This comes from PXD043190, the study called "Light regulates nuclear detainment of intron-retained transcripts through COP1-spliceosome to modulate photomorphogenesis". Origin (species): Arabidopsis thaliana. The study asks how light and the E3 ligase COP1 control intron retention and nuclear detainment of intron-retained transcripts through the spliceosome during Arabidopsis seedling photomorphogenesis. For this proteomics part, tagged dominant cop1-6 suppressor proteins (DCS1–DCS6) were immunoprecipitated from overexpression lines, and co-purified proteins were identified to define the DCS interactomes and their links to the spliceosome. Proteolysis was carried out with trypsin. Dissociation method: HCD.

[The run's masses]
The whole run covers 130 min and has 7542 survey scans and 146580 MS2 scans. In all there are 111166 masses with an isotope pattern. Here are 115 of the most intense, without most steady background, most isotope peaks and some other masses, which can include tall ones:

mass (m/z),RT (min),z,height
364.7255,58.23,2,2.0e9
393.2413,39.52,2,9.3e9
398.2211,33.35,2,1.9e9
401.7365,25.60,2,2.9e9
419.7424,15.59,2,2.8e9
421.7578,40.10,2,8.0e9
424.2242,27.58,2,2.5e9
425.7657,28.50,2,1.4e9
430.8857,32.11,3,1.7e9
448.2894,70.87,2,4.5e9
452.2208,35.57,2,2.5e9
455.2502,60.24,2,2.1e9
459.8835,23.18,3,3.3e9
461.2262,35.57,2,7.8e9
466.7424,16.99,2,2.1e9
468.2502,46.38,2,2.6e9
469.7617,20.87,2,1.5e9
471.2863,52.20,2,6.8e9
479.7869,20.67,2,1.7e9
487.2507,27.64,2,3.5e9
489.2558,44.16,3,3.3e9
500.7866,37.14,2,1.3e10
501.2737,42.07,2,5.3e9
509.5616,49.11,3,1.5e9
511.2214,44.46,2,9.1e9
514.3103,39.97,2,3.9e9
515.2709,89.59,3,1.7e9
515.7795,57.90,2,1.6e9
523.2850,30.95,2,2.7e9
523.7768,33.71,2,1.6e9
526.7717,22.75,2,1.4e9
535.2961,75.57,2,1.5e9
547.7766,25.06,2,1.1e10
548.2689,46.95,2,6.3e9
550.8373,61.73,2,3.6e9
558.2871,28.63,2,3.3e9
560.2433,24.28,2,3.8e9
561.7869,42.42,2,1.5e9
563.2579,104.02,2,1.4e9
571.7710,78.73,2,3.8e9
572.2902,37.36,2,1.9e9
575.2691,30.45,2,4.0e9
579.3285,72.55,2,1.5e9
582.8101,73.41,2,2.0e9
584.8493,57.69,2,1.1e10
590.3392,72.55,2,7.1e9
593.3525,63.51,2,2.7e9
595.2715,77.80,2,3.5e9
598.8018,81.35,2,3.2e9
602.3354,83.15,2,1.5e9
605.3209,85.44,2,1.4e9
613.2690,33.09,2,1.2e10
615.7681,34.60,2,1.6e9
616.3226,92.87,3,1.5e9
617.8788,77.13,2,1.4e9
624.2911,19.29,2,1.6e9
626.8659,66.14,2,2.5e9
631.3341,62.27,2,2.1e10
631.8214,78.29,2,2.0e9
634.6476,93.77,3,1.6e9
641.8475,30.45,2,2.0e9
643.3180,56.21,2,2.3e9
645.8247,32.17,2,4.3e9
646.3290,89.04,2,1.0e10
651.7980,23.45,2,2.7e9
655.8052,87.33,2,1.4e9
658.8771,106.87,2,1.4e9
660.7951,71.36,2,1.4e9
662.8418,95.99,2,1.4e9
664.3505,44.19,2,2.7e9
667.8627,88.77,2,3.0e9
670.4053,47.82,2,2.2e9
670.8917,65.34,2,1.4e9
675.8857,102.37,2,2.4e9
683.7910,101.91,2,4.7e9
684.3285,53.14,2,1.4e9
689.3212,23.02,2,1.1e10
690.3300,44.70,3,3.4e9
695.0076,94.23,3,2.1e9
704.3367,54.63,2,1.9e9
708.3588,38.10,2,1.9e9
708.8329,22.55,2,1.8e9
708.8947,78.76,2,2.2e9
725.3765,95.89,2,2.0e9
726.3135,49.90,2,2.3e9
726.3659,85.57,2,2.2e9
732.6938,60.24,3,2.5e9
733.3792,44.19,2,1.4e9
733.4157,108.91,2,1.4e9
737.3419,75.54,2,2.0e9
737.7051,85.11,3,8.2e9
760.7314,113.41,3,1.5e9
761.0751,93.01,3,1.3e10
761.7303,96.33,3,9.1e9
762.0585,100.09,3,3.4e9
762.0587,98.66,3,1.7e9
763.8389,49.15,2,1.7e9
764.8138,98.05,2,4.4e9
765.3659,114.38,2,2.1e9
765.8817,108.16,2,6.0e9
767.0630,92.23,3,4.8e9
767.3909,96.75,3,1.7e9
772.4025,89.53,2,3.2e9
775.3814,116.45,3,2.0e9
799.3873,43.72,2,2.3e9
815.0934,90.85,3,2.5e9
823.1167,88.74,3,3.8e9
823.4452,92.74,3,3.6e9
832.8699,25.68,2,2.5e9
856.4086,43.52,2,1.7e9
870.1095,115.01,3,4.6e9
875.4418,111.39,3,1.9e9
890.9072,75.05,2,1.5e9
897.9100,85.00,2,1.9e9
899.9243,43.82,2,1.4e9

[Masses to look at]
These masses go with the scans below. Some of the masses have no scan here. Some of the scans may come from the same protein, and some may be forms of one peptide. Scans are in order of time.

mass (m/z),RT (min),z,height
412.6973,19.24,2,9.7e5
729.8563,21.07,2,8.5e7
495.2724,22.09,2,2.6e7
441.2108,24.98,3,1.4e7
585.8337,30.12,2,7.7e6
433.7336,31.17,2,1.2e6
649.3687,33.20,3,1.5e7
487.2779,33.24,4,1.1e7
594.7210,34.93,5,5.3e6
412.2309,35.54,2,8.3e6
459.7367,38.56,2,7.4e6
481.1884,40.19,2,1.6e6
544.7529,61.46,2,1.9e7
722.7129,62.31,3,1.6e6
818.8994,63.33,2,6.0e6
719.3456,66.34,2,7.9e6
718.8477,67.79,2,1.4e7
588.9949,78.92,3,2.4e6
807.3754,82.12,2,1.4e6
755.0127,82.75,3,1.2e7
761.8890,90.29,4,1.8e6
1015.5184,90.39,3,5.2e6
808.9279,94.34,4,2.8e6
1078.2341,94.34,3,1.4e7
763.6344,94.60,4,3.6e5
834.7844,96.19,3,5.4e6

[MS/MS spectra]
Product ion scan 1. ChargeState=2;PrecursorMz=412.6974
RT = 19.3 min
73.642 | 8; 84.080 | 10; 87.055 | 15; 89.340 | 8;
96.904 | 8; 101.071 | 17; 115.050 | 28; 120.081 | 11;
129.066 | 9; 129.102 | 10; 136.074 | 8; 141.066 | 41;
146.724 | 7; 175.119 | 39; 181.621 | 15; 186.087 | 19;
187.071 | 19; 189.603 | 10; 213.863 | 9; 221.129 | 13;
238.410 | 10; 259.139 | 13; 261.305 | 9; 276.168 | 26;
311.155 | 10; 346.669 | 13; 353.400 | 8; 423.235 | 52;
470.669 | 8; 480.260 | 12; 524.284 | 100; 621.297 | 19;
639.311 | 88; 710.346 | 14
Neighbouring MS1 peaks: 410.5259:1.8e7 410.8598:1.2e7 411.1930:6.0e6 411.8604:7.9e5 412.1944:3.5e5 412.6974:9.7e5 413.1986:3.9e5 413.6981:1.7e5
Fragment assignments: 175.119 y1 +R; 276.168 y2 +T; 423.235 y3 +F; 524.284 y4 +T; 639.311 y5 +D; 710.346 y6 +A; 115.050 b2 +GG; 186.087 b3 +A; 259.139 y2-NH3; 621.297 y5-H2O; 311.155 y5-H2O²⁺; 346.669 y6-H2O²⁺; 87.055 a2; 101.071 int. GA-CO; 129.066 int. GA; 187.071 int. AD; 120.081 immonium F
ID: GGADTFTR
Match confidence: 99%

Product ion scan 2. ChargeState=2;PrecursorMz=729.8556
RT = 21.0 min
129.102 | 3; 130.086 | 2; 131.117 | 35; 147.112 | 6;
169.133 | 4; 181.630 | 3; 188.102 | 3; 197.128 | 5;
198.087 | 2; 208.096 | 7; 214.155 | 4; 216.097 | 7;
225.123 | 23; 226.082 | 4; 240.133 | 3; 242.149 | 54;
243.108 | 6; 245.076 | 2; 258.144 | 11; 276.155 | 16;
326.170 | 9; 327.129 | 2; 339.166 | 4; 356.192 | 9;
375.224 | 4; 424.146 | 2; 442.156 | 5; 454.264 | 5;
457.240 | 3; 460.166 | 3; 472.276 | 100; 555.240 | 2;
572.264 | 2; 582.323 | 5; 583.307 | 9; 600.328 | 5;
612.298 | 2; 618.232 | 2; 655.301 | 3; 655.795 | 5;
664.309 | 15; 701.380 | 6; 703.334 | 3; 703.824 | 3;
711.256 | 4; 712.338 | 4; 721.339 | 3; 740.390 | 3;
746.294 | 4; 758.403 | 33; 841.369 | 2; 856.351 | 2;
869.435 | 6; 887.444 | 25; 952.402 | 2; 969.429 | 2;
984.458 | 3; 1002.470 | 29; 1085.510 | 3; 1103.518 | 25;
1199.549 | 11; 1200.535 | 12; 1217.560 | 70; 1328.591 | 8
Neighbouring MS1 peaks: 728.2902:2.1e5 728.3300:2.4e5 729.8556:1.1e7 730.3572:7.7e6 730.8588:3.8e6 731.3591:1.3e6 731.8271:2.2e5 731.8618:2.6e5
Fragment assignments: 147.112 y1 +K; 276.155 y2 +E; 375.224 y3 +V; 472.276 y4 +P; 600.328 y5 +Q; 701.380 y6 +T; 758.403 y7 +G; 887.444 y8 +E; 1002.470 y9 +D; 1103.518 y10 +T; 1217.560 y11 +N; 242.149 b2 +LQ; 356.192 b3 +N; 457.240 b4 +T; 572.264 b5 +D; 129.102 y1-H2O; 130.086 y1-NH3; 258.144 y2-H2O; 454.264 y4-H2O; 582.323 y5-H2O; 583.307 y5-NH3; 740.390 y7-H2O; 869.435 y8-H2O; 984.458 y9-H2O; 1085.510 y10-H2O; 1199.549 y11-H2O; 1200.535 y11-NH3; 1328.591 y12-NH3; 664.309 y12-H2O²⁺; 225.123 b2-NH3; 339.166 b3-NH3; 555.240 b5-NH3; 841.369 b8-H2O; 969.429 b9-H2O; 214.155 a2; 721.339 p-NH3²⁺; 169.133 int. PV-CO; 188.102 int. NT-CO; 197.128 int. PV; 198.087 int. NT-H2O; 216.097 int. NT; 243.108 int. QN; 245.076 int. DE; 326.170 int. PVE; 460.166 int. NTDE
ID: LQNTDEGTQPVEK
Match confidence: 99%

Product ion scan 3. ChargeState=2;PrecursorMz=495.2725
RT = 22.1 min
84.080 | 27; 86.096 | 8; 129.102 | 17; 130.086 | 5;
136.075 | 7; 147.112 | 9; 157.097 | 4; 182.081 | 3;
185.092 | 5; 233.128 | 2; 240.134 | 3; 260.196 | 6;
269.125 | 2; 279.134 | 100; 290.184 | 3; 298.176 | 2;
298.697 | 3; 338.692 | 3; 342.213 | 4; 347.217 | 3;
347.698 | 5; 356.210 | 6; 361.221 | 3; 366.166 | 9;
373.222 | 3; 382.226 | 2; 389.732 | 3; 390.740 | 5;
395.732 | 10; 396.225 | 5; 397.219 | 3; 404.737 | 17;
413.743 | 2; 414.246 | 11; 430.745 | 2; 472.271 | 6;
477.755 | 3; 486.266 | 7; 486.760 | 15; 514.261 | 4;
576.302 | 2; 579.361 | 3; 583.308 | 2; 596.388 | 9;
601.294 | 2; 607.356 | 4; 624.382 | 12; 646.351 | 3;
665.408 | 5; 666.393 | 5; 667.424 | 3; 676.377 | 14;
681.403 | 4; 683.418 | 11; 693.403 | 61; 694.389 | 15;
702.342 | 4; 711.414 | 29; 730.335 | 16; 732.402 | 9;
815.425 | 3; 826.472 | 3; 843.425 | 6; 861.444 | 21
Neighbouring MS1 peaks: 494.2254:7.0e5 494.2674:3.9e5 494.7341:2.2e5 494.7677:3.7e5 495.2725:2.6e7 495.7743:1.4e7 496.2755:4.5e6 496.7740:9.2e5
Fragment assignments: 182.081 y1 +Y; 279.134 y2 +P; 366.166 y3 +S; 576.302 y5 +PL; 732.402 y6 +R; 861.444 y7 +E; 414.246 b3 +KER; 624.382 b5 +PL; 711.414 b6 +S; 356.210 b6²⁺; 404.737 b7²⁺ +P; 240.134 b2-H2O; 397.219 b3-NH3; 607.356 b5-NH3; 693.403 b6-H2O; 694.389 b6-NH3; 347.698 b6-NH3²⁺; 395.732 b7-H2O²⁺; 396.225 b7-NH3²⁺; 596.388 a5; 683.418 a6; 486.266 p-H2O²⁺; 486.760 p-NH3²⁺; 157.097 int. SP-CO; 185.092 int. SP; 298.176 int. PLS; 84.080 immonium K-NH3; 86.096 immonium L/I; 136.075 immonium Y
ID: KERPLSPY
Match confidence: 99%

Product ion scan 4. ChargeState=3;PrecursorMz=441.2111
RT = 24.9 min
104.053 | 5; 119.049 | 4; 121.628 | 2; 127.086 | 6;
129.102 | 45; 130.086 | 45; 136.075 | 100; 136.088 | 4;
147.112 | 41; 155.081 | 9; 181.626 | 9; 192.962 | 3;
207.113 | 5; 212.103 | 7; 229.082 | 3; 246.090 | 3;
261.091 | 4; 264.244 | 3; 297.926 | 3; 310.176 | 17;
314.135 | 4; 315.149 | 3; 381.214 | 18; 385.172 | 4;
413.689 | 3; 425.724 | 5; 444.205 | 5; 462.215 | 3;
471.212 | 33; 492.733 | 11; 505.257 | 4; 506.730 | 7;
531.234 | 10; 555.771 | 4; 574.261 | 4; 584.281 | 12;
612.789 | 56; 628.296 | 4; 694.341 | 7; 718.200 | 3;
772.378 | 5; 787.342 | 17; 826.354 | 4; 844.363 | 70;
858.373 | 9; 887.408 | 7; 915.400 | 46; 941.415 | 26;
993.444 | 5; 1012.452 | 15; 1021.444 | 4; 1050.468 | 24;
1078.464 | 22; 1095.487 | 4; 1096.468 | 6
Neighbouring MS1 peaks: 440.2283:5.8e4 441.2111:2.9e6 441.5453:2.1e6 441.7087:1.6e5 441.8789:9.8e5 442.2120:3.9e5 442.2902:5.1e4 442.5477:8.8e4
Fragment assignments: 147.112 y1 +K; 310.176 y2 +Y; 381.214 y3 +A; 694.341 y6 +PTD; 425.724 y7²⁺ +R; 555.771 y9²⁺ +ME; 584.281 y10²⁺ +G; 612.789 y11²⁺ +G; 155.081 b2 +PG; 212.103 b3 +G; 941.415 b9; 471.212 b9²⁺; 1012.452 b10 +A; 506.730 b10²⁺; 129.102 y1-H2O; 130.086 y1-NH3; 127.086 a2; 246.090 int. GGM; 261.091 int. ME; 314.135 int. PTD; 385.172 int. PTDA; 104.053 immonium M; 136.075 immonium Y
ID: PGGMERPTDAYK
Match confidence: 99%

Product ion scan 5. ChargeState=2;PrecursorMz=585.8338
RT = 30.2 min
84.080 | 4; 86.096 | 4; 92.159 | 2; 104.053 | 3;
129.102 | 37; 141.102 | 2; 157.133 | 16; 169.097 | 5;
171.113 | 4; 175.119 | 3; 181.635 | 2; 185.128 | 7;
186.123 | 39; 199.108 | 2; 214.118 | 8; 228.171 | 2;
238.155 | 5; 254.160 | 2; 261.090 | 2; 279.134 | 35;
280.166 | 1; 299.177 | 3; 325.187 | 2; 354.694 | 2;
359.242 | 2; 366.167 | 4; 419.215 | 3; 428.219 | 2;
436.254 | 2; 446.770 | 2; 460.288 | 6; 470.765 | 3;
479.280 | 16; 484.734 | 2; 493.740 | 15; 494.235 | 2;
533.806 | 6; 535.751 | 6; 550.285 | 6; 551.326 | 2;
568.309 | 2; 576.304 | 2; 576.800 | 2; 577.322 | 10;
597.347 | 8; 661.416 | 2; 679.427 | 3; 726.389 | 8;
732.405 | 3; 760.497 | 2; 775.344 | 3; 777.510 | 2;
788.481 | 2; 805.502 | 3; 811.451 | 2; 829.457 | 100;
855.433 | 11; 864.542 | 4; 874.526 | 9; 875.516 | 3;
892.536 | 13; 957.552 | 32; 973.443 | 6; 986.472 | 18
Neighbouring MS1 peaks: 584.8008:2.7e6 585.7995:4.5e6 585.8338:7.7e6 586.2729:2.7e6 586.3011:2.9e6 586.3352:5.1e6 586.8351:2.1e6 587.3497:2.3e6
Fragment assignments: 279.134 y2 +PY; 366.167 y3 +S; 576.304 y5 +PL; 732.405 y6 +R; 829.457 y7 +P; 957.552 y8 +K; 479.280 y8²⁺; 214.118 b2 +NV; 805.502 b7; 892.536 b8 +S; 446.770 b8²⁺; 811.451 y7-H2O; 470.765 y8-NH3²⁺; 325.187 b3-NH3; 788.481 b7-NH3; 874.526 b8-H2O; 875.516 b8-NH3; 186.123 a2; 777.510 a7; 864.542 a8; 577.322 p-NH3²⁺; 228.171 int. VK; 254.160 int. PR; 84.080 immonium K-NH3; 86.096 immonium L/I
ID: NVKPRPLSPY
Match confidence: 99%

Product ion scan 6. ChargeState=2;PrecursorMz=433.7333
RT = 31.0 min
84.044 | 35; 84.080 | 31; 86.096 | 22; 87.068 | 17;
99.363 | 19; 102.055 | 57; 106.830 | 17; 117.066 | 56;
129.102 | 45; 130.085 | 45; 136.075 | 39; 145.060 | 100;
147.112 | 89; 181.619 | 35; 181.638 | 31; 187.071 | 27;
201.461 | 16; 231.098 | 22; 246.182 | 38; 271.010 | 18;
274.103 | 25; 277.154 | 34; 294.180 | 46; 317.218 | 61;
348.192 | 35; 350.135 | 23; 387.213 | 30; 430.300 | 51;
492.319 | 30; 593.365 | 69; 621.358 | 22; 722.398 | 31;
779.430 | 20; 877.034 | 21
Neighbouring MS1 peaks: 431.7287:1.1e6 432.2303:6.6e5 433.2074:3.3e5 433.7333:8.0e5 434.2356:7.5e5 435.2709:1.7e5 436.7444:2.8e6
Fragment assignments: 147.112 y1 +K; 246.182 y2 +V; 317.218 y3 +A; 430.300 y4 +L; 593.365 y5 +Y; 779.430 y7 +GE; 145.060 b2 +SG; 274.103 b3 +E; 129.102 y1-H2O; 130.085 y1-NH3; 117.066 a2; 187.071 int. GE; 277.154 int. YL; 348.192 int. YLA; 350.135 int. GEY; 84.044 immonium E-H2O; 84.080 immonium K-NH3; 86.096 immonium L/I; 102.055 immonium E; 136.075 immonium Y
ID: SGEYLAVK
Match confidence: 99%

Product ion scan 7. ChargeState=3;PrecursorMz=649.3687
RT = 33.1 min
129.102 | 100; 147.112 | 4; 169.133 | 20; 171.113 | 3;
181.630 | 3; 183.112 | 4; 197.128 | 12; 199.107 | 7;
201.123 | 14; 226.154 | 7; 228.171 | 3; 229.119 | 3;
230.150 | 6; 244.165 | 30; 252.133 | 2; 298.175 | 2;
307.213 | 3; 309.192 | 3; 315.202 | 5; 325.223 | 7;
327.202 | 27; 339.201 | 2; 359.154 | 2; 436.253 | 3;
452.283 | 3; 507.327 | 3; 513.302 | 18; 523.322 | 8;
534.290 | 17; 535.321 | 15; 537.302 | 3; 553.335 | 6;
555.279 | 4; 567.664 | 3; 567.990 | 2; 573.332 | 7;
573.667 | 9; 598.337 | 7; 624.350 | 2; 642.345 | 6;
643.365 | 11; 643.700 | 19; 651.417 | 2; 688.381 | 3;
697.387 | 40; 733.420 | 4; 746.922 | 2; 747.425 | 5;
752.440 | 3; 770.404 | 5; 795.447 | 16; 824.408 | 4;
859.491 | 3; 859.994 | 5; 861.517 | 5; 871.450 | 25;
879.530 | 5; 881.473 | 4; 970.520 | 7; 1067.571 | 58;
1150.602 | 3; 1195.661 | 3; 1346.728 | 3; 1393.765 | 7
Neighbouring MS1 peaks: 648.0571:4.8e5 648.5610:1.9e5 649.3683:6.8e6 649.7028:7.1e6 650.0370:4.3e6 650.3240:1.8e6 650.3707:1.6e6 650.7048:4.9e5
Fragment assignments: 147.112 y1 +K; 244.165 y2 +P; 315.202 y3 +A; 513.302 y5 +PT; 642.345 y6 +E; 770.404 y7 +Q; 871.450 y8 +T; 970.520 y9 +V; 1067.571 y10 +P; 534.290 y10²⁺; 1195.661 y11 +K; 598.337 y11²⁺; 1393.765 y13 +PT; 697.387 y13²⁺; 746.922 y14²⁺ +V; 795.447 y15²⁺ +P; 859.491 y16²⁺ +K; 573.332 y16³⁺; 229.119 b2 +EV; 553.335 b5 +KPV; 879.530 b8 +PTK; 129.102 y1-H2O; 226.154 y2-H2O; 298.175 y3-NH3; 688.381 y13-H2O²⁺; 339.201 b3-H2O; 436.253 b4-H2O; 535.321 b5-H2O; 733.420 b7-H2O; 861.517 b8-H2O; 201.123 a2; 643.365 p-H2O³⁺; 643.700 p-NH3³⁺; 169.133 int. PV-CO; 171.113 int. PT-CO; 197.128 int. PV; 199.107 int. PT; 228.171 int. VK; 230.150 int. TK; 309.192 int. PTK-H2O; 325.223 int. VKP; 327.202 int. PTK; 359.154 int. TQE; 523.322 int. PVPTK; 555.279 int. PVTQE; 573.667 y16³⁺ isotope; 859.994 y16²⁺ isotope
ID: EVKPVPTKPVTQEPTAPK
Match confidence: 99%

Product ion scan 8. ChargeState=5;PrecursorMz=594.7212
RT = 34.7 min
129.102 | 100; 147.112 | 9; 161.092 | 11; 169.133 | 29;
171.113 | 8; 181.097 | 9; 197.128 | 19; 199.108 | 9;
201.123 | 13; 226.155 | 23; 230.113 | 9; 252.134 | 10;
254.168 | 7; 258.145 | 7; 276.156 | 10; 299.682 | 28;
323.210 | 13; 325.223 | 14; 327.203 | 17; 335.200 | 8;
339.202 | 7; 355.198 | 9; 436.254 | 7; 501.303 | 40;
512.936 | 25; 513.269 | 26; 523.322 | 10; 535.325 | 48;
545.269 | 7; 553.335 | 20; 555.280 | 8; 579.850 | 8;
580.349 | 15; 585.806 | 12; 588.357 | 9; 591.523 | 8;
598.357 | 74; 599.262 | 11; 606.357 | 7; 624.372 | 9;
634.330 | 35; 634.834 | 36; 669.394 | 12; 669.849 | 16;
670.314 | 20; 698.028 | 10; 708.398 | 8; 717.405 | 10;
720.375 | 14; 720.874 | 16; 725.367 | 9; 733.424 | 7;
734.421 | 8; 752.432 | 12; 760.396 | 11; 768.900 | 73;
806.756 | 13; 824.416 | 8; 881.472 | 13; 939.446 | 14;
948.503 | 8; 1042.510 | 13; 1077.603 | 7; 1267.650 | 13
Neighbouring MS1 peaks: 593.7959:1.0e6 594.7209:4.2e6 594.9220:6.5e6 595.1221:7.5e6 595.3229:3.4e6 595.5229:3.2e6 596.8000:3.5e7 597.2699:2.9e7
Compared with scan 7, this peptide measures about 1023.49 Da heavier. Recurring here: that scan's b5 and y1. Shifted by that mass: scan 7's y2 to 1267.650 (y11 here).
Fragment assignments: 147.112 y1 +K; 276.156 y2 +E; 501.303 y4 +PK; 598.357 y5 +P; 299.682 y5²⁺; 669.394 y6 +A; 335.200 y6²⁺; 1042.510 y9 +EDE; 585.806 y10²⁺ +K; 1267.650 y11 +P; 634.330 y11²⁺; 669.849 y12²⁺ +A; 720.375 y13²⁺ +T; 768.900 y14²⁺ +P; 512.936 y14³⁺; 553.335 b5; 717.405 b13²⁺; 129.102 y1-H2O; 258.145 y2-H2O; 580.349 y5-H2O; 824.416 y15-H2O²⁺; 339.202 b3-H2O; 436.254 b4-H2O; 535.325 b5-H2O; 733.424 b7-H2O; 579.850 b11-H2O²⁺; 708.398 b13-H2O²⁺; 201.123 a2; 169.133 int. PV-CO; 171.113 int. PT-CO; 181.097 int. PT-H2O; 197.128 int. PV; 199.108 int. PT; 226.155 int. KP; 230.113 int. TQ; 323.210 int. PPK; 325.223 int. VKP; 327.203 int. PTK; 355.198 int. PKE; 523.322 int. PVPTK; 555.280 int. PVTQE; 624.372 int. PTKPVT; 513.269 y14³⁺ isotope; 634.834 y11²⁺ isotope; 720.874 y13²⁺ isotope
ID: EVKPVPTKPVTQEPTAPKEDEAPPKEK
Match confidence: 90%

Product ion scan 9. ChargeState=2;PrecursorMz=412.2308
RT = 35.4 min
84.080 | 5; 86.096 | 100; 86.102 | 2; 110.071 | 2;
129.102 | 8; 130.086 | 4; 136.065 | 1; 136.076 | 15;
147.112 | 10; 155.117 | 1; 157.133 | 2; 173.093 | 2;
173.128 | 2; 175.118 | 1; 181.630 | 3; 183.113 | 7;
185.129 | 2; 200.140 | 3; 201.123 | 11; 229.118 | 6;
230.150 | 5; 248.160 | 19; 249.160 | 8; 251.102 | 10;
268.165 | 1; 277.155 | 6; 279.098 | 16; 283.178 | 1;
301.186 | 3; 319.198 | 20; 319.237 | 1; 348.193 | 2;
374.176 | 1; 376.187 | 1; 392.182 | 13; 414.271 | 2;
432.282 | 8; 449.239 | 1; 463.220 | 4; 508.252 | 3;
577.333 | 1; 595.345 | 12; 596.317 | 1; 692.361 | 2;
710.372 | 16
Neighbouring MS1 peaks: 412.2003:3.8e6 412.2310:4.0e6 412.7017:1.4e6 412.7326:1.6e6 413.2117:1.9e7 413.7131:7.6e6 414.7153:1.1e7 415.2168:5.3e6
Fragment assignments: 147.112 y1 +K; 248.160 y2 +T; 319.198 y3 +A; 432.282 y4 +L; 595.345 y5 +Y; 710.372 y6 +D; 229.118 b2 +ID; 392.182 b3 +Y; 129.102 y1-H2O; 130.086 y1-NH3; 230.150 y2-H2O; 301.186 y3-H2O; 414.271 y4-H2O; 577.333 y5-H2O; 692.361 y6-H2O; 201.123 a2; 157.133 int. LA-CO; 173.093 int. AT; 185.129 int. LA; 249.160 int. YL-CO; 251.102 int. DY-CO; 277.155 int. YL; 279.098 int. DY; 348.193 int. YLA; 449.239 int. YLAT; 463.220 int. DYLA; 84.080 immonium K-NH3; 86.096 immonium L/I; 136.076 immonium Y
ID: IDYLATK
Match confidence: 95%

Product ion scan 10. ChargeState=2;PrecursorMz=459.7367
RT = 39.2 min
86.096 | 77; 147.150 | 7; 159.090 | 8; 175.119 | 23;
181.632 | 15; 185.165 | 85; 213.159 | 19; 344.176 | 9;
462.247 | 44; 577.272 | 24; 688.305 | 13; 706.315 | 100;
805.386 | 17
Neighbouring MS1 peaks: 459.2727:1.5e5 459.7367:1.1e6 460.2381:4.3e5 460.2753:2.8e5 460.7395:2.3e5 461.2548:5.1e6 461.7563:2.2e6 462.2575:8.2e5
Fragment assignments: 175.119 y1 +R; 462.247 y3 +TW; 577.272 y4 +D; 706.315 y5 +E; 805.386 y6 +V; 213.159 b2 +LV; 344.176 y2-NH3; 688.305 y5-H2O; 185.165 a2; 86.096 immonium L/I; 159.090 immonium W
ID: LVEDTWR
Match confidence: 99%

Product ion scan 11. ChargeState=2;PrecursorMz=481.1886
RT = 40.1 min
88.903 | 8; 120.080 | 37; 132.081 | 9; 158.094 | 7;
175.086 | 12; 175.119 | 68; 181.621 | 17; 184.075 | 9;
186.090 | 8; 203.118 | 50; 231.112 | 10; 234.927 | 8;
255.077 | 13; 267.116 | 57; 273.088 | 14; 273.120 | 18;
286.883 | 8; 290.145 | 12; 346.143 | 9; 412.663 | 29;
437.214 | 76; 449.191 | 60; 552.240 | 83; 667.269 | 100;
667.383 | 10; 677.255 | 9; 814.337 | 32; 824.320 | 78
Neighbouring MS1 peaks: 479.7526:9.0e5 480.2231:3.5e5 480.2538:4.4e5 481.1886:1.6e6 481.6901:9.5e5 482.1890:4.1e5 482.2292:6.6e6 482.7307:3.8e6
Fragment assignments: 175.119 y1 +R; 290.145 y2 +D; 437.214 y3 +F; 552.240 y4 +D; 667.269 y5 +D; 814.337 y6 +F; 158.094 y1-NH3; 273.120 y2-NH3; 231.112 b2-CH4SO; 267.116 a2; 449.191 p-CH4SO²⁺; 120.080 immonium F
ID: M[+15.9949]FDDFDR
Match confidence: 99%

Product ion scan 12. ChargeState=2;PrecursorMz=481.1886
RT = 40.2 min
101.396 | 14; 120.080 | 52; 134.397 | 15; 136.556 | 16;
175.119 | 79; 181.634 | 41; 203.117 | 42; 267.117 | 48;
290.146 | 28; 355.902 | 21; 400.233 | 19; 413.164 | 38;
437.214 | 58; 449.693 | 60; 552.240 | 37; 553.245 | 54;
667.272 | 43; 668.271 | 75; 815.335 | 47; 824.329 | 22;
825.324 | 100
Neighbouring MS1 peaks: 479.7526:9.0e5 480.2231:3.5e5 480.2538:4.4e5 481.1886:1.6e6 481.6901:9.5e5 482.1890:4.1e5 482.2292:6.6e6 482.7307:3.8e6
The same precursor as scan 11 and at about the same time. The peaks in common include that scan's y1, y2, y3, y4 and y5.
Fragment assignments: 175.119 y1 +R; 290.146 y2 +D; 437.214 y3 +F; 552.240 y4 +D; 667.272 y5 +D; 267.117 a2; 120.080 immonium F
ID: M[+15.9949]FDDFDR
Match confidence: 99%

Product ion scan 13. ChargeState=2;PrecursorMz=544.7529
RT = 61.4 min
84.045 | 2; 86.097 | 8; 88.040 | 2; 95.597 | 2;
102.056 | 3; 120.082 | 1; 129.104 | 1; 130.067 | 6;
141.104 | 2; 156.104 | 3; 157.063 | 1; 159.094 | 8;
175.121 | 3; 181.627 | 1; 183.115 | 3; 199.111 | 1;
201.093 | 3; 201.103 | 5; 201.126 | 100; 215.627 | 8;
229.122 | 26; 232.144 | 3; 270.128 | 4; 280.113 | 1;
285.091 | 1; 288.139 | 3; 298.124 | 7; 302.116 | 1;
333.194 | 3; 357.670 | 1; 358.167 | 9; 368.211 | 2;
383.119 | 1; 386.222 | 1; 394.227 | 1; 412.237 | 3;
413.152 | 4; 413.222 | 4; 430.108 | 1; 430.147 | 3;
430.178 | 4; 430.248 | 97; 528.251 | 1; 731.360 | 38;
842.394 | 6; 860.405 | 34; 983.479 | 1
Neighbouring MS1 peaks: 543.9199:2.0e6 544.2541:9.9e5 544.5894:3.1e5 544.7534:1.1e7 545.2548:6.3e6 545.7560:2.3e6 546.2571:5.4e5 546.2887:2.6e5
Fragment assignments: 175.121 y1 +R; 232.144 y2 +G; 333.194 y3 +T; 430.248 y4 +P; 215.627 y4²⁺; 731.360 y6 +WD; 860.405 y7 +E; 229.122 b2 +DI; 358.167 b3 +E; 412.237 y4-H2O; 413.222 y4-NH3; 528.251 y5-NH3; 357.670 y6-NH3²⁺; 842.394 y7-H2O; 88.040 a1; 201.126 a2; 199.111 int. PT; 302.116 int. WD; 84.045 immonium E-H2O; 86.097 immonium L/I; 102.056 immonium E; 159.094 immonium W
ID: DIEWDPTGR
Match confidence: 99%

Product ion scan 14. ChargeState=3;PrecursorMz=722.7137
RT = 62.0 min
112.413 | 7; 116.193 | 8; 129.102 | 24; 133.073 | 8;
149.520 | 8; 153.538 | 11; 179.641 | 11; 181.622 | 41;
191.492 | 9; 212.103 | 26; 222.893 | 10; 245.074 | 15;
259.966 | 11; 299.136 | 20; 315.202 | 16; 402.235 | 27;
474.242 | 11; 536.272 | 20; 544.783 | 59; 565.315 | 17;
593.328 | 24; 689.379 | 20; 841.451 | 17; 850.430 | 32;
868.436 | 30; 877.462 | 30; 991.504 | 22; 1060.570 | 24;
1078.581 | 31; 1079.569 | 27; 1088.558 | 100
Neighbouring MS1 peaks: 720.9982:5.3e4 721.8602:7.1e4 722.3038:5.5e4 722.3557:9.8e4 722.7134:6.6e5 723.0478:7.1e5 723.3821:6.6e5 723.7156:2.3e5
Fragment assignments: 315.202 y3 +PAK; 402.235 y4 +S; 689.379 y7 +TSV; 877.462 y9 +ST; 991.504 y10 +N; 1088.558 y11 +P; 544.783 y11²⁺; 245.074 b2 +ED; 868.436 b8; 1078.581 b10 +PI; 129.102 y1-H2O; 536.272 y11-NH3²⁺; 850.430 b8-H2O; 474.242 b9-H2O²⁺; 1060.570 b10-H2O; 212.103 int. PN; 299.136 int. PNS; 593.328 int. PPTSPI
ID: EDLKPPTSPIPNSTTSVSPAK
Match confidence: 90%

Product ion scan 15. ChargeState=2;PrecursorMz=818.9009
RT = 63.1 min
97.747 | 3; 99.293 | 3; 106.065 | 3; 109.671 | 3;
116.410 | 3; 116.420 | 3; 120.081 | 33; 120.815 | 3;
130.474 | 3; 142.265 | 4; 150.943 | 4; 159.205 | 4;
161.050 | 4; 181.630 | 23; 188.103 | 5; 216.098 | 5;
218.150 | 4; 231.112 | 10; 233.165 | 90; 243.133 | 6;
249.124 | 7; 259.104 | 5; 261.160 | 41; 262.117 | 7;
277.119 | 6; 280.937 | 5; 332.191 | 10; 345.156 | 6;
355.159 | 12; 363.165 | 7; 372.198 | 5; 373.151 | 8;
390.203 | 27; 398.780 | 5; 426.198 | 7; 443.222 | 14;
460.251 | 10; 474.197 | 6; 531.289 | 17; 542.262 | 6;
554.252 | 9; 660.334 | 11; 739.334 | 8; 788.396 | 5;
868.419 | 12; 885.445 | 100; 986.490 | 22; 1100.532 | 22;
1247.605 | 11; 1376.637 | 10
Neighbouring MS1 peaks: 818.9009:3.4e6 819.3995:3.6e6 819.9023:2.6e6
Fragment assignments: 218.150 y2 +AK; 332.191 y3 +N; 460.251 y4 +Q; 531.289 y5 +A; 660.334 y6 +E; 788.396 y7 +Q; 885.445 y8 +P; 443.222 y8²⁺; 986.490 y9 +T; 1100.532 y10 +N; 1247.605 y11 +F; 1376.637 y12 +E; 261.160 b2 +FI; 390.203 b3 +E; 868.419 y8-NH3; 542.262 y10-NH3²⁺; 233.165 a2; 188.103 int. NT-CO; 216.098 int. NT; 243.133 int. IE; 249.124 int. EF-CO; 262.117 int. FN; 277.119 int. EF; 345.156 int. FNT-H2O; 355.159 int. PQE; 363.165 int. FNT; 426.198 int. PQEA; 120.081 immonium F
ID: FIEFNTPQEAQNAK
Match confidence: 99%

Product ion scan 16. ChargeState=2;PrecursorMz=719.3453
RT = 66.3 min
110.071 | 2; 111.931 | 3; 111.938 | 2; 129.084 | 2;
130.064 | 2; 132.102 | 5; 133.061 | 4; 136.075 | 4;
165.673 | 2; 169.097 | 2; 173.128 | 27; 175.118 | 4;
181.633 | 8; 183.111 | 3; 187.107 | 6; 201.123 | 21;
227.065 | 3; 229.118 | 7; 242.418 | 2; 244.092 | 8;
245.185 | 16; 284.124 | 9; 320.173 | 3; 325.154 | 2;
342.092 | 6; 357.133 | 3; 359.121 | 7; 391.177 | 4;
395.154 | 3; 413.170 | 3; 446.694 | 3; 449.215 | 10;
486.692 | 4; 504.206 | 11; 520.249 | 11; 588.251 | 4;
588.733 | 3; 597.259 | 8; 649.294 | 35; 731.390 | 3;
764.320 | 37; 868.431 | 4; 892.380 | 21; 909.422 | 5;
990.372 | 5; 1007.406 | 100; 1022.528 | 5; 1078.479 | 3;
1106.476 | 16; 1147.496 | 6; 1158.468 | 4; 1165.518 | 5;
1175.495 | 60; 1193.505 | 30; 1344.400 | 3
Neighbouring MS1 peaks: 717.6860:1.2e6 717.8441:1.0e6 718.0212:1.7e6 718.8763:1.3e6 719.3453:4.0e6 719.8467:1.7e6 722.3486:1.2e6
Fragment assignments: 132.102 y1 +L; 245.185 y2 +L; 320.173 b2 +RY; 449.215 b3 +E; 520.249 b4 +A; 649.294 b5 +E; 764.320 b6 +D; 892.380 b7 +Q; 446.694 b7²⁺; 1007.406 b8 +D; 504.206 b8²⁺; 1106.476 b9 +V; 1193.505 b10 +S; 597.259 b10²⁺; 990.372 b8-NH3; 1175.495 b10-H2O; 588.251 b10-H2O²⁺; 1078.479 a9; 1165.518 a10; 169.097 int. VS-H2O; 173.128 int. SL-CO; 183.111 int. SL-H2O; 187.107 int. VS; 201.123 int. SL; 244.092 int. DQ; 359.121 int. DQD; 136.075 immonium Y
ID: RYEAEDQDVSLL
Match confidence: 99%

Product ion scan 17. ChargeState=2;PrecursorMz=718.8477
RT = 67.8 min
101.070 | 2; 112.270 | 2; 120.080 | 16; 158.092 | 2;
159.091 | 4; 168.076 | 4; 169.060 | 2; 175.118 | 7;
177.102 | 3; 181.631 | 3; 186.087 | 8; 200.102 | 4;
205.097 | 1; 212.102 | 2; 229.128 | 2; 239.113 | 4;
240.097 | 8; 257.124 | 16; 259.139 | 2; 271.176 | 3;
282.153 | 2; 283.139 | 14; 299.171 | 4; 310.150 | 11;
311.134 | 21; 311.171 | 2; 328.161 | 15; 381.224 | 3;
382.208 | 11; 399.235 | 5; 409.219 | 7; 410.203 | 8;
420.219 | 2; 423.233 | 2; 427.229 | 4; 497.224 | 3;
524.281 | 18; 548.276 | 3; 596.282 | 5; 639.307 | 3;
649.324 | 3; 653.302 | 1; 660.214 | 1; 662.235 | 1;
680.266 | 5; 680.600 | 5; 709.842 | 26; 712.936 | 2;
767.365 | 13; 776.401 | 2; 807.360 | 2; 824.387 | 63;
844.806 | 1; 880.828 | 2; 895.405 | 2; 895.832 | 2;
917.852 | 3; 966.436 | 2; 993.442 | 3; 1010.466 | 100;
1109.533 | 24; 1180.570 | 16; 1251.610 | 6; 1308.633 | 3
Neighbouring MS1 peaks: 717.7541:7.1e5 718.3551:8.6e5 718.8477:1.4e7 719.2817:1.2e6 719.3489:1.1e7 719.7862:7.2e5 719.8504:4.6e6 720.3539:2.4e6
Relative to scan 1, this peptide measures about 612.30 Da heavier. Shared peaks include that scan's y1, y3, y4 and y5.
Fragment assignments: 175.118 y1 +R; 423.233 y3 +FT; 524.281 y4 +T; 639.307 y5 +D; 767.365 y7 +GA; 824.387 y8 +G; 1010.466 y9 +W; 1109.533 y10 +V; 1180.570 y11 +A; 1251.610 y12 +A; 1308.633 y13 +G; 186.087 b2 +QG; 257.124 b3 +A; 328.161 b4 +A; 427.229 b5 +V; 259.139 y2-NH3; 807.360 y8-NH3; 993.442 y9-NH3; 497.224 y9-NH3²⁺; 168.076 b2-H2O; 169.060 b2-NH3; 239.113 b3-H2O; 240.097 b3-NH3; 310.150 b4-H2O; 311.134 b4-NH3; 409.219 b5-H2O; 410.203 b5-NH3; 596.282 b6-NH3; 653.302 b7-NH3; 895.405 b10-H2O; 101.070 a1; 158.092 a2; 229.128 a3; 399.235 a5; 709.842 p-H2O²⁺; 200.102 int. GAA; 299.171 int. GAAV; 120.080 immonium F; 159.091 immonium W
ID: QGAAVWGGADTFTR
Match confidence: 99%

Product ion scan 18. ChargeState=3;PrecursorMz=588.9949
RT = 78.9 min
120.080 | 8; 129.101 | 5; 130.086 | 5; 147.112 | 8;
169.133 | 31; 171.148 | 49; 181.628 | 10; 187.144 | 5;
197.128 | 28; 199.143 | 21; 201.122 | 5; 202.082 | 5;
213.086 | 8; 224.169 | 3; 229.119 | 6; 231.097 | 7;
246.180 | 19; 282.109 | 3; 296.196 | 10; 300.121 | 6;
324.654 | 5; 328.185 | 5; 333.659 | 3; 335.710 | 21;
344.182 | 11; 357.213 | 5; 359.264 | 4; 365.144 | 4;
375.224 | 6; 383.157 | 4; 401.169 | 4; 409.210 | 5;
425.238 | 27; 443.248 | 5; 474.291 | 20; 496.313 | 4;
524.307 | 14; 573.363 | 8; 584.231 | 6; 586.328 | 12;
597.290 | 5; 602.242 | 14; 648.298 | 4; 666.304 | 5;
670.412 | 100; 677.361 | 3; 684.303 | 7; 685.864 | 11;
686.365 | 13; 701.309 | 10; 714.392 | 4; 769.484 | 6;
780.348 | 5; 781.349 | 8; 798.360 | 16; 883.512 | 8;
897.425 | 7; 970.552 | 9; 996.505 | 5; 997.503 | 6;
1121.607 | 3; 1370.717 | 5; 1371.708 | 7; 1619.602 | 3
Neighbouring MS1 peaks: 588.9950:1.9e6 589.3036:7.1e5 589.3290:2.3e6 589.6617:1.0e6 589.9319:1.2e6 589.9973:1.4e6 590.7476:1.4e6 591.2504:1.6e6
Fragment assignments: 147.112 y1 +K; 246.180 y2 +V; 375.224 y3 +E; 474.291 y4 +V; 573.363 y5 +V; 670.412 y6 +P; 335.710 y6²⁺; 769.484 y7 +V; 883.512 y8 +N; 970.552 y9 +S; 1370.717 y13; 685.864 y13²⁺; 199.143 b2 +VV; 296.196 b3 +P; 996.505 b10; 129.101 y1-H2O; 130.086 y1-NH3; 357.213 y3-H2O; 171.148 a2; 169.133 int. VP-CO; 197.128 int. VP; 201.122 int. VE-CO; 202.082 int. SN; 213.086 int. PD; 229.119 int. VE; 328.185 int. VVE; 401.169 int. PDST; 409.210 int. PVPD; 425.238 int. PVVE; 524.307 int. PVVEV; 597.290 int. PVPDST; 602.242 int. PDSTSN; 686.365 y13²⁺ isotope; 997.503 b10 isotope; 1371.708 y13 isotope
ID: VVPVPDSTSNVPVVEVK
Match confidence: 99%

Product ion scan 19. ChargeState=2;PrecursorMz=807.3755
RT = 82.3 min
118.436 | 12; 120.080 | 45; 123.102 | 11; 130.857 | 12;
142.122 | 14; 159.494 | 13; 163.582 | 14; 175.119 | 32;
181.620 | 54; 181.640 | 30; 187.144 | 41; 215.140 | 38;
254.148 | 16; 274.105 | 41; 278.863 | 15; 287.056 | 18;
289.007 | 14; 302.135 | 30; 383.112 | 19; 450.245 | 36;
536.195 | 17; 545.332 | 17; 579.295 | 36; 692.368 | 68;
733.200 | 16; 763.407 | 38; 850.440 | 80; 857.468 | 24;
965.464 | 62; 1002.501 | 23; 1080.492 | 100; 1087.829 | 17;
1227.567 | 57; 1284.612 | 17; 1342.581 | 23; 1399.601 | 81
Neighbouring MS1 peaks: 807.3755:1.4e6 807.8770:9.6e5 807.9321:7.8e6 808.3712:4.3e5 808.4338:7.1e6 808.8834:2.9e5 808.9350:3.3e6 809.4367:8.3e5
Fragment assignments: 175.119 y1 +R; 450.245 y3 +FQ; 579.295 y4 +E; 692.368 y5 +L; 763.407 y6 +A; 850.440 y7 +S; 965.464 y8 +D; 1080.492 y9 +D; 1227.567 y10 +F; 1342.581 y11 +D; 1399.601 y12 +G; 215.140 b2 +LT; 254.148 b3-H2O; 187.144 a2; 274.105 int. TGD; 120.080 immonium F
ID: LTGDFDDSALEFQR
Match confidence: 99%

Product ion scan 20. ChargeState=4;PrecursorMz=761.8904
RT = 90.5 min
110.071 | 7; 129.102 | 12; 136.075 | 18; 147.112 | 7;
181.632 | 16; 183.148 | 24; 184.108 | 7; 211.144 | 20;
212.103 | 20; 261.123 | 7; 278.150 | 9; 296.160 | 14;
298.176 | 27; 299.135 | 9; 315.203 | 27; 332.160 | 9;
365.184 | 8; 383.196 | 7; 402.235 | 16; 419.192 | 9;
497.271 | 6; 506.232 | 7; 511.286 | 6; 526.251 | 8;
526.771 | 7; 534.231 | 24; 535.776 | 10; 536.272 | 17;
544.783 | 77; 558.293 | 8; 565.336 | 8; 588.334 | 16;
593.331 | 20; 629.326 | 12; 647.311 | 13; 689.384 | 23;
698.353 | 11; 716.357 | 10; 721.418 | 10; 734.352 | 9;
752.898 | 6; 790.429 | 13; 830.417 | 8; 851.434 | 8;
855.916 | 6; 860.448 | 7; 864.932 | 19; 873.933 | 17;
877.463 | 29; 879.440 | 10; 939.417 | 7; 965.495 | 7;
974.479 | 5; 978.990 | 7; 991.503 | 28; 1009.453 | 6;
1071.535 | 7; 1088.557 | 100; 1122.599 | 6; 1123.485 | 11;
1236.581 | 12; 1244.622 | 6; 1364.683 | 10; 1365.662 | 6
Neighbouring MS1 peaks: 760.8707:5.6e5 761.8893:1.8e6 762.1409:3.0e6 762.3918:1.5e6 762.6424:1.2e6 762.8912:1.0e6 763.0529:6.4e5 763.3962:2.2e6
Relative to scan 14, this peptide measures about 878.41 Da heavier. Recurring here: that scan's y3, y4, y7, y9, y10, y11 and y11²⁺. Shifted by that mass: that scan's b2 to 1123.485 (b10 here).
Fragment assignments: 147.112 y1 +K; 315.203 y3 +PA; 402.235 y4 +S; 588.334 y6 +SV; 689.384 y7 +T; 790.429 y8 +T; 877.463 y9 +S; 991.503 y10 +N; 1088.557 y11 +P; 544.783 y11²⁺; 211.144 b2 +PL; 298.176 b3 +S; 558.293 b5 +PY; 629.326 b6 +A; 716.357 b7 +S; 1123.485 b10 +YED; 1236.581 b11 +L; 1364.683 b12 +K; 830.417 b15²⁺ +PPT; 873.933 b16²⁺ +S; 978.990 b18²⁺ +PI; 1365.662 b26²⁺; 129.102 y1-H2O; 860.448 y9-NH3; 974.479 y10-NH3; 1071.535 y11-NH3; 535.776 y11-H2O²⁺; 536.272 y11-NH3²⁺; 698.353 b7-H2O; 864.932 b16-H2O²⁺; 183.148 a2; 184.108 int. PN-CO; 212.103 int. PN; 261.123 int. PY; 278.150 int. PPT-H2O; 296.160 int. PPT; 299.135 int. PNS; 332.160 int. PYA; 419.192 int. SPYA; 593.331 int. PPTSPI; 136.075 immonium Y
ID: PLSPYASYEDLKPPTSPIPNSTTSVSPAK
Match confidence: 99%

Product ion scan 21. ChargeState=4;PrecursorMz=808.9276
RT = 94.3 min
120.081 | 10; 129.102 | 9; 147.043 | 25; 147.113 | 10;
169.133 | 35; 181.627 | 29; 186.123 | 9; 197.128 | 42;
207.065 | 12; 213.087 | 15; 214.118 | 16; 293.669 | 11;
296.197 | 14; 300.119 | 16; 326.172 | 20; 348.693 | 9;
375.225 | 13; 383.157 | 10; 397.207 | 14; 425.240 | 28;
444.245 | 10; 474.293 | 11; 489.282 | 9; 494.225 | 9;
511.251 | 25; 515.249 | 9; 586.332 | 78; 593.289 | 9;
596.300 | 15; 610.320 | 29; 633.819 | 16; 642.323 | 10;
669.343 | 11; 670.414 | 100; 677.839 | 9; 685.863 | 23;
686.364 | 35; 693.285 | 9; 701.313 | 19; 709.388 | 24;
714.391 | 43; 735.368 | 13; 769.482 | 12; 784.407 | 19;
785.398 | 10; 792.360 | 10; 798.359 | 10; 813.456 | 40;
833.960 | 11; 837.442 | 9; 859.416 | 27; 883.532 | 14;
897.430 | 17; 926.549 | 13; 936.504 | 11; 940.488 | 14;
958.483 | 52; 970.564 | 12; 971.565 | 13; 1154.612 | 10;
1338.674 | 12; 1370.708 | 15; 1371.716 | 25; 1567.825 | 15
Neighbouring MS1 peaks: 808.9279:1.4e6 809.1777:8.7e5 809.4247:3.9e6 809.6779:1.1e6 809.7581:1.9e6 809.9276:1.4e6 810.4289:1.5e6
Against scan 18, the neutral mass is about 1467.72 Da heavier. Recurring here: scan 18's y3, y4, y6, y7, y8, y9, y13 and y13²⁺.
Fragment assignments: 147.113 y1 +K; 375.225 y3 +EV; 474.293 y4 +V; 670.414 y6 +PV; 769.482 y7 +V; 883.532 y8 +N; 970.564 y9 +S; 1370.708 y13; 685.863 y13²⁺; 444.245 b4; 859.416 b8; 958.483 b9 +V; 1154.612 b11 +PV; 642.323 b12²⁺ +E; 677.839 b13²⁺ +A; 784.407 b15²⁺ +NV; 129.102 y1-H2O; 633.819 b12-NH3²⁺; 296.197 int. VPV; 300.119 int. PDS; 326.172 int. PVE; 397.207 int. PVEA; 425.240 int. VPVE; 511.251 int. PVEAN; 610.320 int. PVEANV; 686.364 y13²⁺ isotope; 971.565 y9 isotope
ID: SKEVDATQVPVEANVVPVPDSTSNVPVVEVK
Match confidence: 99%

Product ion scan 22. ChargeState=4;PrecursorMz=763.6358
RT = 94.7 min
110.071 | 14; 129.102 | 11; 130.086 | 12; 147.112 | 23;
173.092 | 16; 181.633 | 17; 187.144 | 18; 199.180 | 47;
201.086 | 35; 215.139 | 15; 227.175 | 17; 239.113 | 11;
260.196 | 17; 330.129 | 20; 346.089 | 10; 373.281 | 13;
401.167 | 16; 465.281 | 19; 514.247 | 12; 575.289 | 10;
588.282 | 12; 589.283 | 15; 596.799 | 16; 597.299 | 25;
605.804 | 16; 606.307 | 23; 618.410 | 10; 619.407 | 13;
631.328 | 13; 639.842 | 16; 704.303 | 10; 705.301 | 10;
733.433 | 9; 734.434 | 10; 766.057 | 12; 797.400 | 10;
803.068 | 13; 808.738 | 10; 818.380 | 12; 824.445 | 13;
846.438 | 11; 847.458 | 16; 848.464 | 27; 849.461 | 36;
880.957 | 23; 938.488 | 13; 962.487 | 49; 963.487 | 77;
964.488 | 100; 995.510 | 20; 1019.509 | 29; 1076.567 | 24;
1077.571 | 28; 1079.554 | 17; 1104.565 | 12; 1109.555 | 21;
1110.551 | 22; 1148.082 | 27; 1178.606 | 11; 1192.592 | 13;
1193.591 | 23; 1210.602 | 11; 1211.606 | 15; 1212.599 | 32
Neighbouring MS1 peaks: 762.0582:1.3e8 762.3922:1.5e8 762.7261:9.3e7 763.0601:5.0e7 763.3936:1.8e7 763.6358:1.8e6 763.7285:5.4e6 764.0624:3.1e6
Fragment assignments: 147.112 y1 +K; 880.957 y16²⁺; 962.487 y17²⁺ +Y; 1019.509 y18²⁺ +N; 1104.565 y20²⁺ +GL; 1148.082 y21²⁺ +S; 1212.599 y22²⁺ +E; 808.738 y22³⁺; 846.438 y23³⁺ +I; 201.086 b2 +AE; 330.129 b3 +E; 401.167 b4 +A; 514.247 b5 +L; 129.102 y1-H2O; 130.086 y1-NH3; 995.510 b10-H2O; 1109.555 b11-H2O; 173.092 a2; 1110.551 b11-H2O isotope
ID: AEEALIESGLNYAIVRPGGMERPTDAYK via the M+1 peak
Match confidence: 90%

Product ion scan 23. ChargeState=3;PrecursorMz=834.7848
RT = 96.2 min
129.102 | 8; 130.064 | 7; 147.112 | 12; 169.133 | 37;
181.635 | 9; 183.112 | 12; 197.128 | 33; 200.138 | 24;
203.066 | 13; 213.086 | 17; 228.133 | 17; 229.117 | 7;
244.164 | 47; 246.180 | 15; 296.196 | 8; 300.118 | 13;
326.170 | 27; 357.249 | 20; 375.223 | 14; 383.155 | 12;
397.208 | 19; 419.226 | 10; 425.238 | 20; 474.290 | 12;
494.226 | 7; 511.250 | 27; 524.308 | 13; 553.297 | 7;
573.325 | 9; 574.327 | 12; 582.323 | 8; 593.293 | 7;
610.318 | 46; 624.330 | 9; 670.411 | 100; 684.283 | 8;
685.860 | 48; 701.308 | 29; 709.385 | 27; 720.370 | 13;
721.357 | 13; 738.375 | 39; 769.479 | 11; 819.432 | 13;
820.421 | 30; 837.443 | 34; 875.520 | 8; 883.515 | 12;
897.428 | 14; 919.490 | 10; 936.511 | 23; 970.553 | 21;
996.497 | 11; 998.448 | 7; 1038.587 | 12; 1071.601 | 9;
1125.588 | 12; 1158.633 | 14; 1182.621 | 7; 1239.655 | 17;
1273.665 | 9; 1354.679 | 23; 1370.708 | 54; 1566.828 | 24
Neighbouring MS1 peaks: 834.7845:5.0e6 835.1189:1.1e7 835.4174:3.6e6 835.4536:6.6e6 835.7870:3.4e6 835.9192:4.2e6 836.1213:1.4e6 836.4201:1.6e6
Against scan 21, this peptide measures about 730.35 Da lighter. Shared peaks include that scan's y3, y4, y6, y7, y8, y9, y13 and y13²⁺. Shifted by that mass: that scan's b9 to 228.133 (b2 here).
Fragment assignments: 147.112 y1 +K; 246.180 y2 +V; 375.223 y3 +E; 474.290 y4 +V; 670.411 y6 +PV; 769.479 y7 +V; 883.515 y8 +N; 970.553 y9 +S; 1071.601 y10 +T; 1158.633 y11 +S; 1273.665 y12 +D; 1370.708 y13 +P; 685.860 y13²⁺; 1566.828 y15 +PV; 228.133 b2 +QV; 553.297 b5 +PVE; 624.330 b6 +A; 738.375 b7 +N; 837.443 b8 +V; 936.511 b9 +V; 129.102 y1-H2O; 720.370 b7-H2O; 819.432 b8-H2O; 820.421 b8-NH3; 919.490 b9-NH3; 200.138 a2; 169.133 int. VP-CO; 197.128 int. VP; 203.066 int. DS; 213.086 int. PD; 229.117 int. VE; 296.196 int. VPV; 300.118 int. PDS; 326.170 int. PVE; 397.208 int. PVEA; 425.238 int. VPVE; 511.250 int. PVEAN; 524.308 int. PVVEV; 610.318 int. PVEANV
ID: QVPVEANVVPVPDSTSNVPVVEVK
Match confidence: 99%

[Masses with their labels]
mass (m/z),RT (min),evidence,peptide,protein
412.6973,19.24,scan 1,GGADTFTR,TIF3B1
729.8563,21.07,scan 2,LQNTDEGTQPVEK,TIC62
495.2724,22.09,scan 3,KERPLSPY,TIC62
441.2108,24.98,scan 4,PGGMERPTDAYK,TIC62
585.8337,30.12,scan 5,NVKPRPLSPY,TIC62
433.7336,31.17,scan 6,SGEYLAVK,TIF3B1
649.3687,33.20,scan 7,EVKPVPTKPVTQEPTAPK,TIC62
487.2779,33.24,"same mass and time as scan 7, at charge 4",EVKPVPTKPVTQEPTAPK,TIC62
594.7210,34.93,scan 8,EVKPVPTKPVTQEPTAPKEDEAPPKEK,TIC62
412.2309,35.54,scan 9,IDYLATK,TIC62
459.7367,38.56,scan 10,LVEDTWR,UGT75C1
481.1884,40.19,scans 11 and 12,M[+15.9949]FDDFDR,TIF3B1
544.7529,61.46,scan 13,DIEWDPTGR,TIF3B1
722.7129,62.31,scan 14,EDLKPPTSPIPNSTTSVSPAK,TIC62
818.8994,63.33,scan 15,FIEFNTPQEAQNAK,TIF3B1
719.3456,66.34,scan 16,RYEAEDQDVSLL,a variant or close relative of TIF3B1
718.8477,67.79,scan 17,QGAAVWGGADTFTR,TIF3B1
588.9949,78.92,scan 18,VVPVPDSTSNVPVVEVK,TIC62
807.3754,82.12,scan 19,LTGDFDDSALEFQR,KCS4
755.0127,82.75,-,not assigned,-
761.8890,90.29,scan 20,PLSPYASYEDLKPPTSPIPNSTTSVSPAK,TIC62
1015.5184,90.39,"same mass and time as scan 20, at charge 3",PLSPYASYEDLKPPTSPIPNSTTSVSPAK,TIC62
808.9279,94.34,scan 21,SKEVDATQVPVEANVVPVPDSTSNVPVVEVK,TIC62
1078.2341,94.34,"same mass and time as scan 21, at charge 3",SKEVDATQVPVEANVVPVPDSTSNVPVVEVK,TIC62
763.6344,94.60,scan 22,AEEALIESGLNYAIVRPGGMERPTDAYK via the M+1 peak,TIC62
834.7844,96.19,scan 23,QVPVEANVVPVPDSTSNVPVVEVK,TIC62

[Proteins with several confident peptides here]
- Scans 1, 6, 11, 12, 13, 15, 16 and 17: 7 peptides of Eukaryotic translation initiation factor 3 subunit B (TIF3B1, Q9C5Z1) or of its close relatives.
- Scans 2, 3, 4, 5, 7, 8, 9, 14, 18, 20, 21, 22 and 23: 13 peptides of Protein TIC 62, chloroplastic (TIC62, Q8H0U5). These scans cover residues 130-142, 186-192, 237-264, 344-435 and 441-448 of its 641 residues.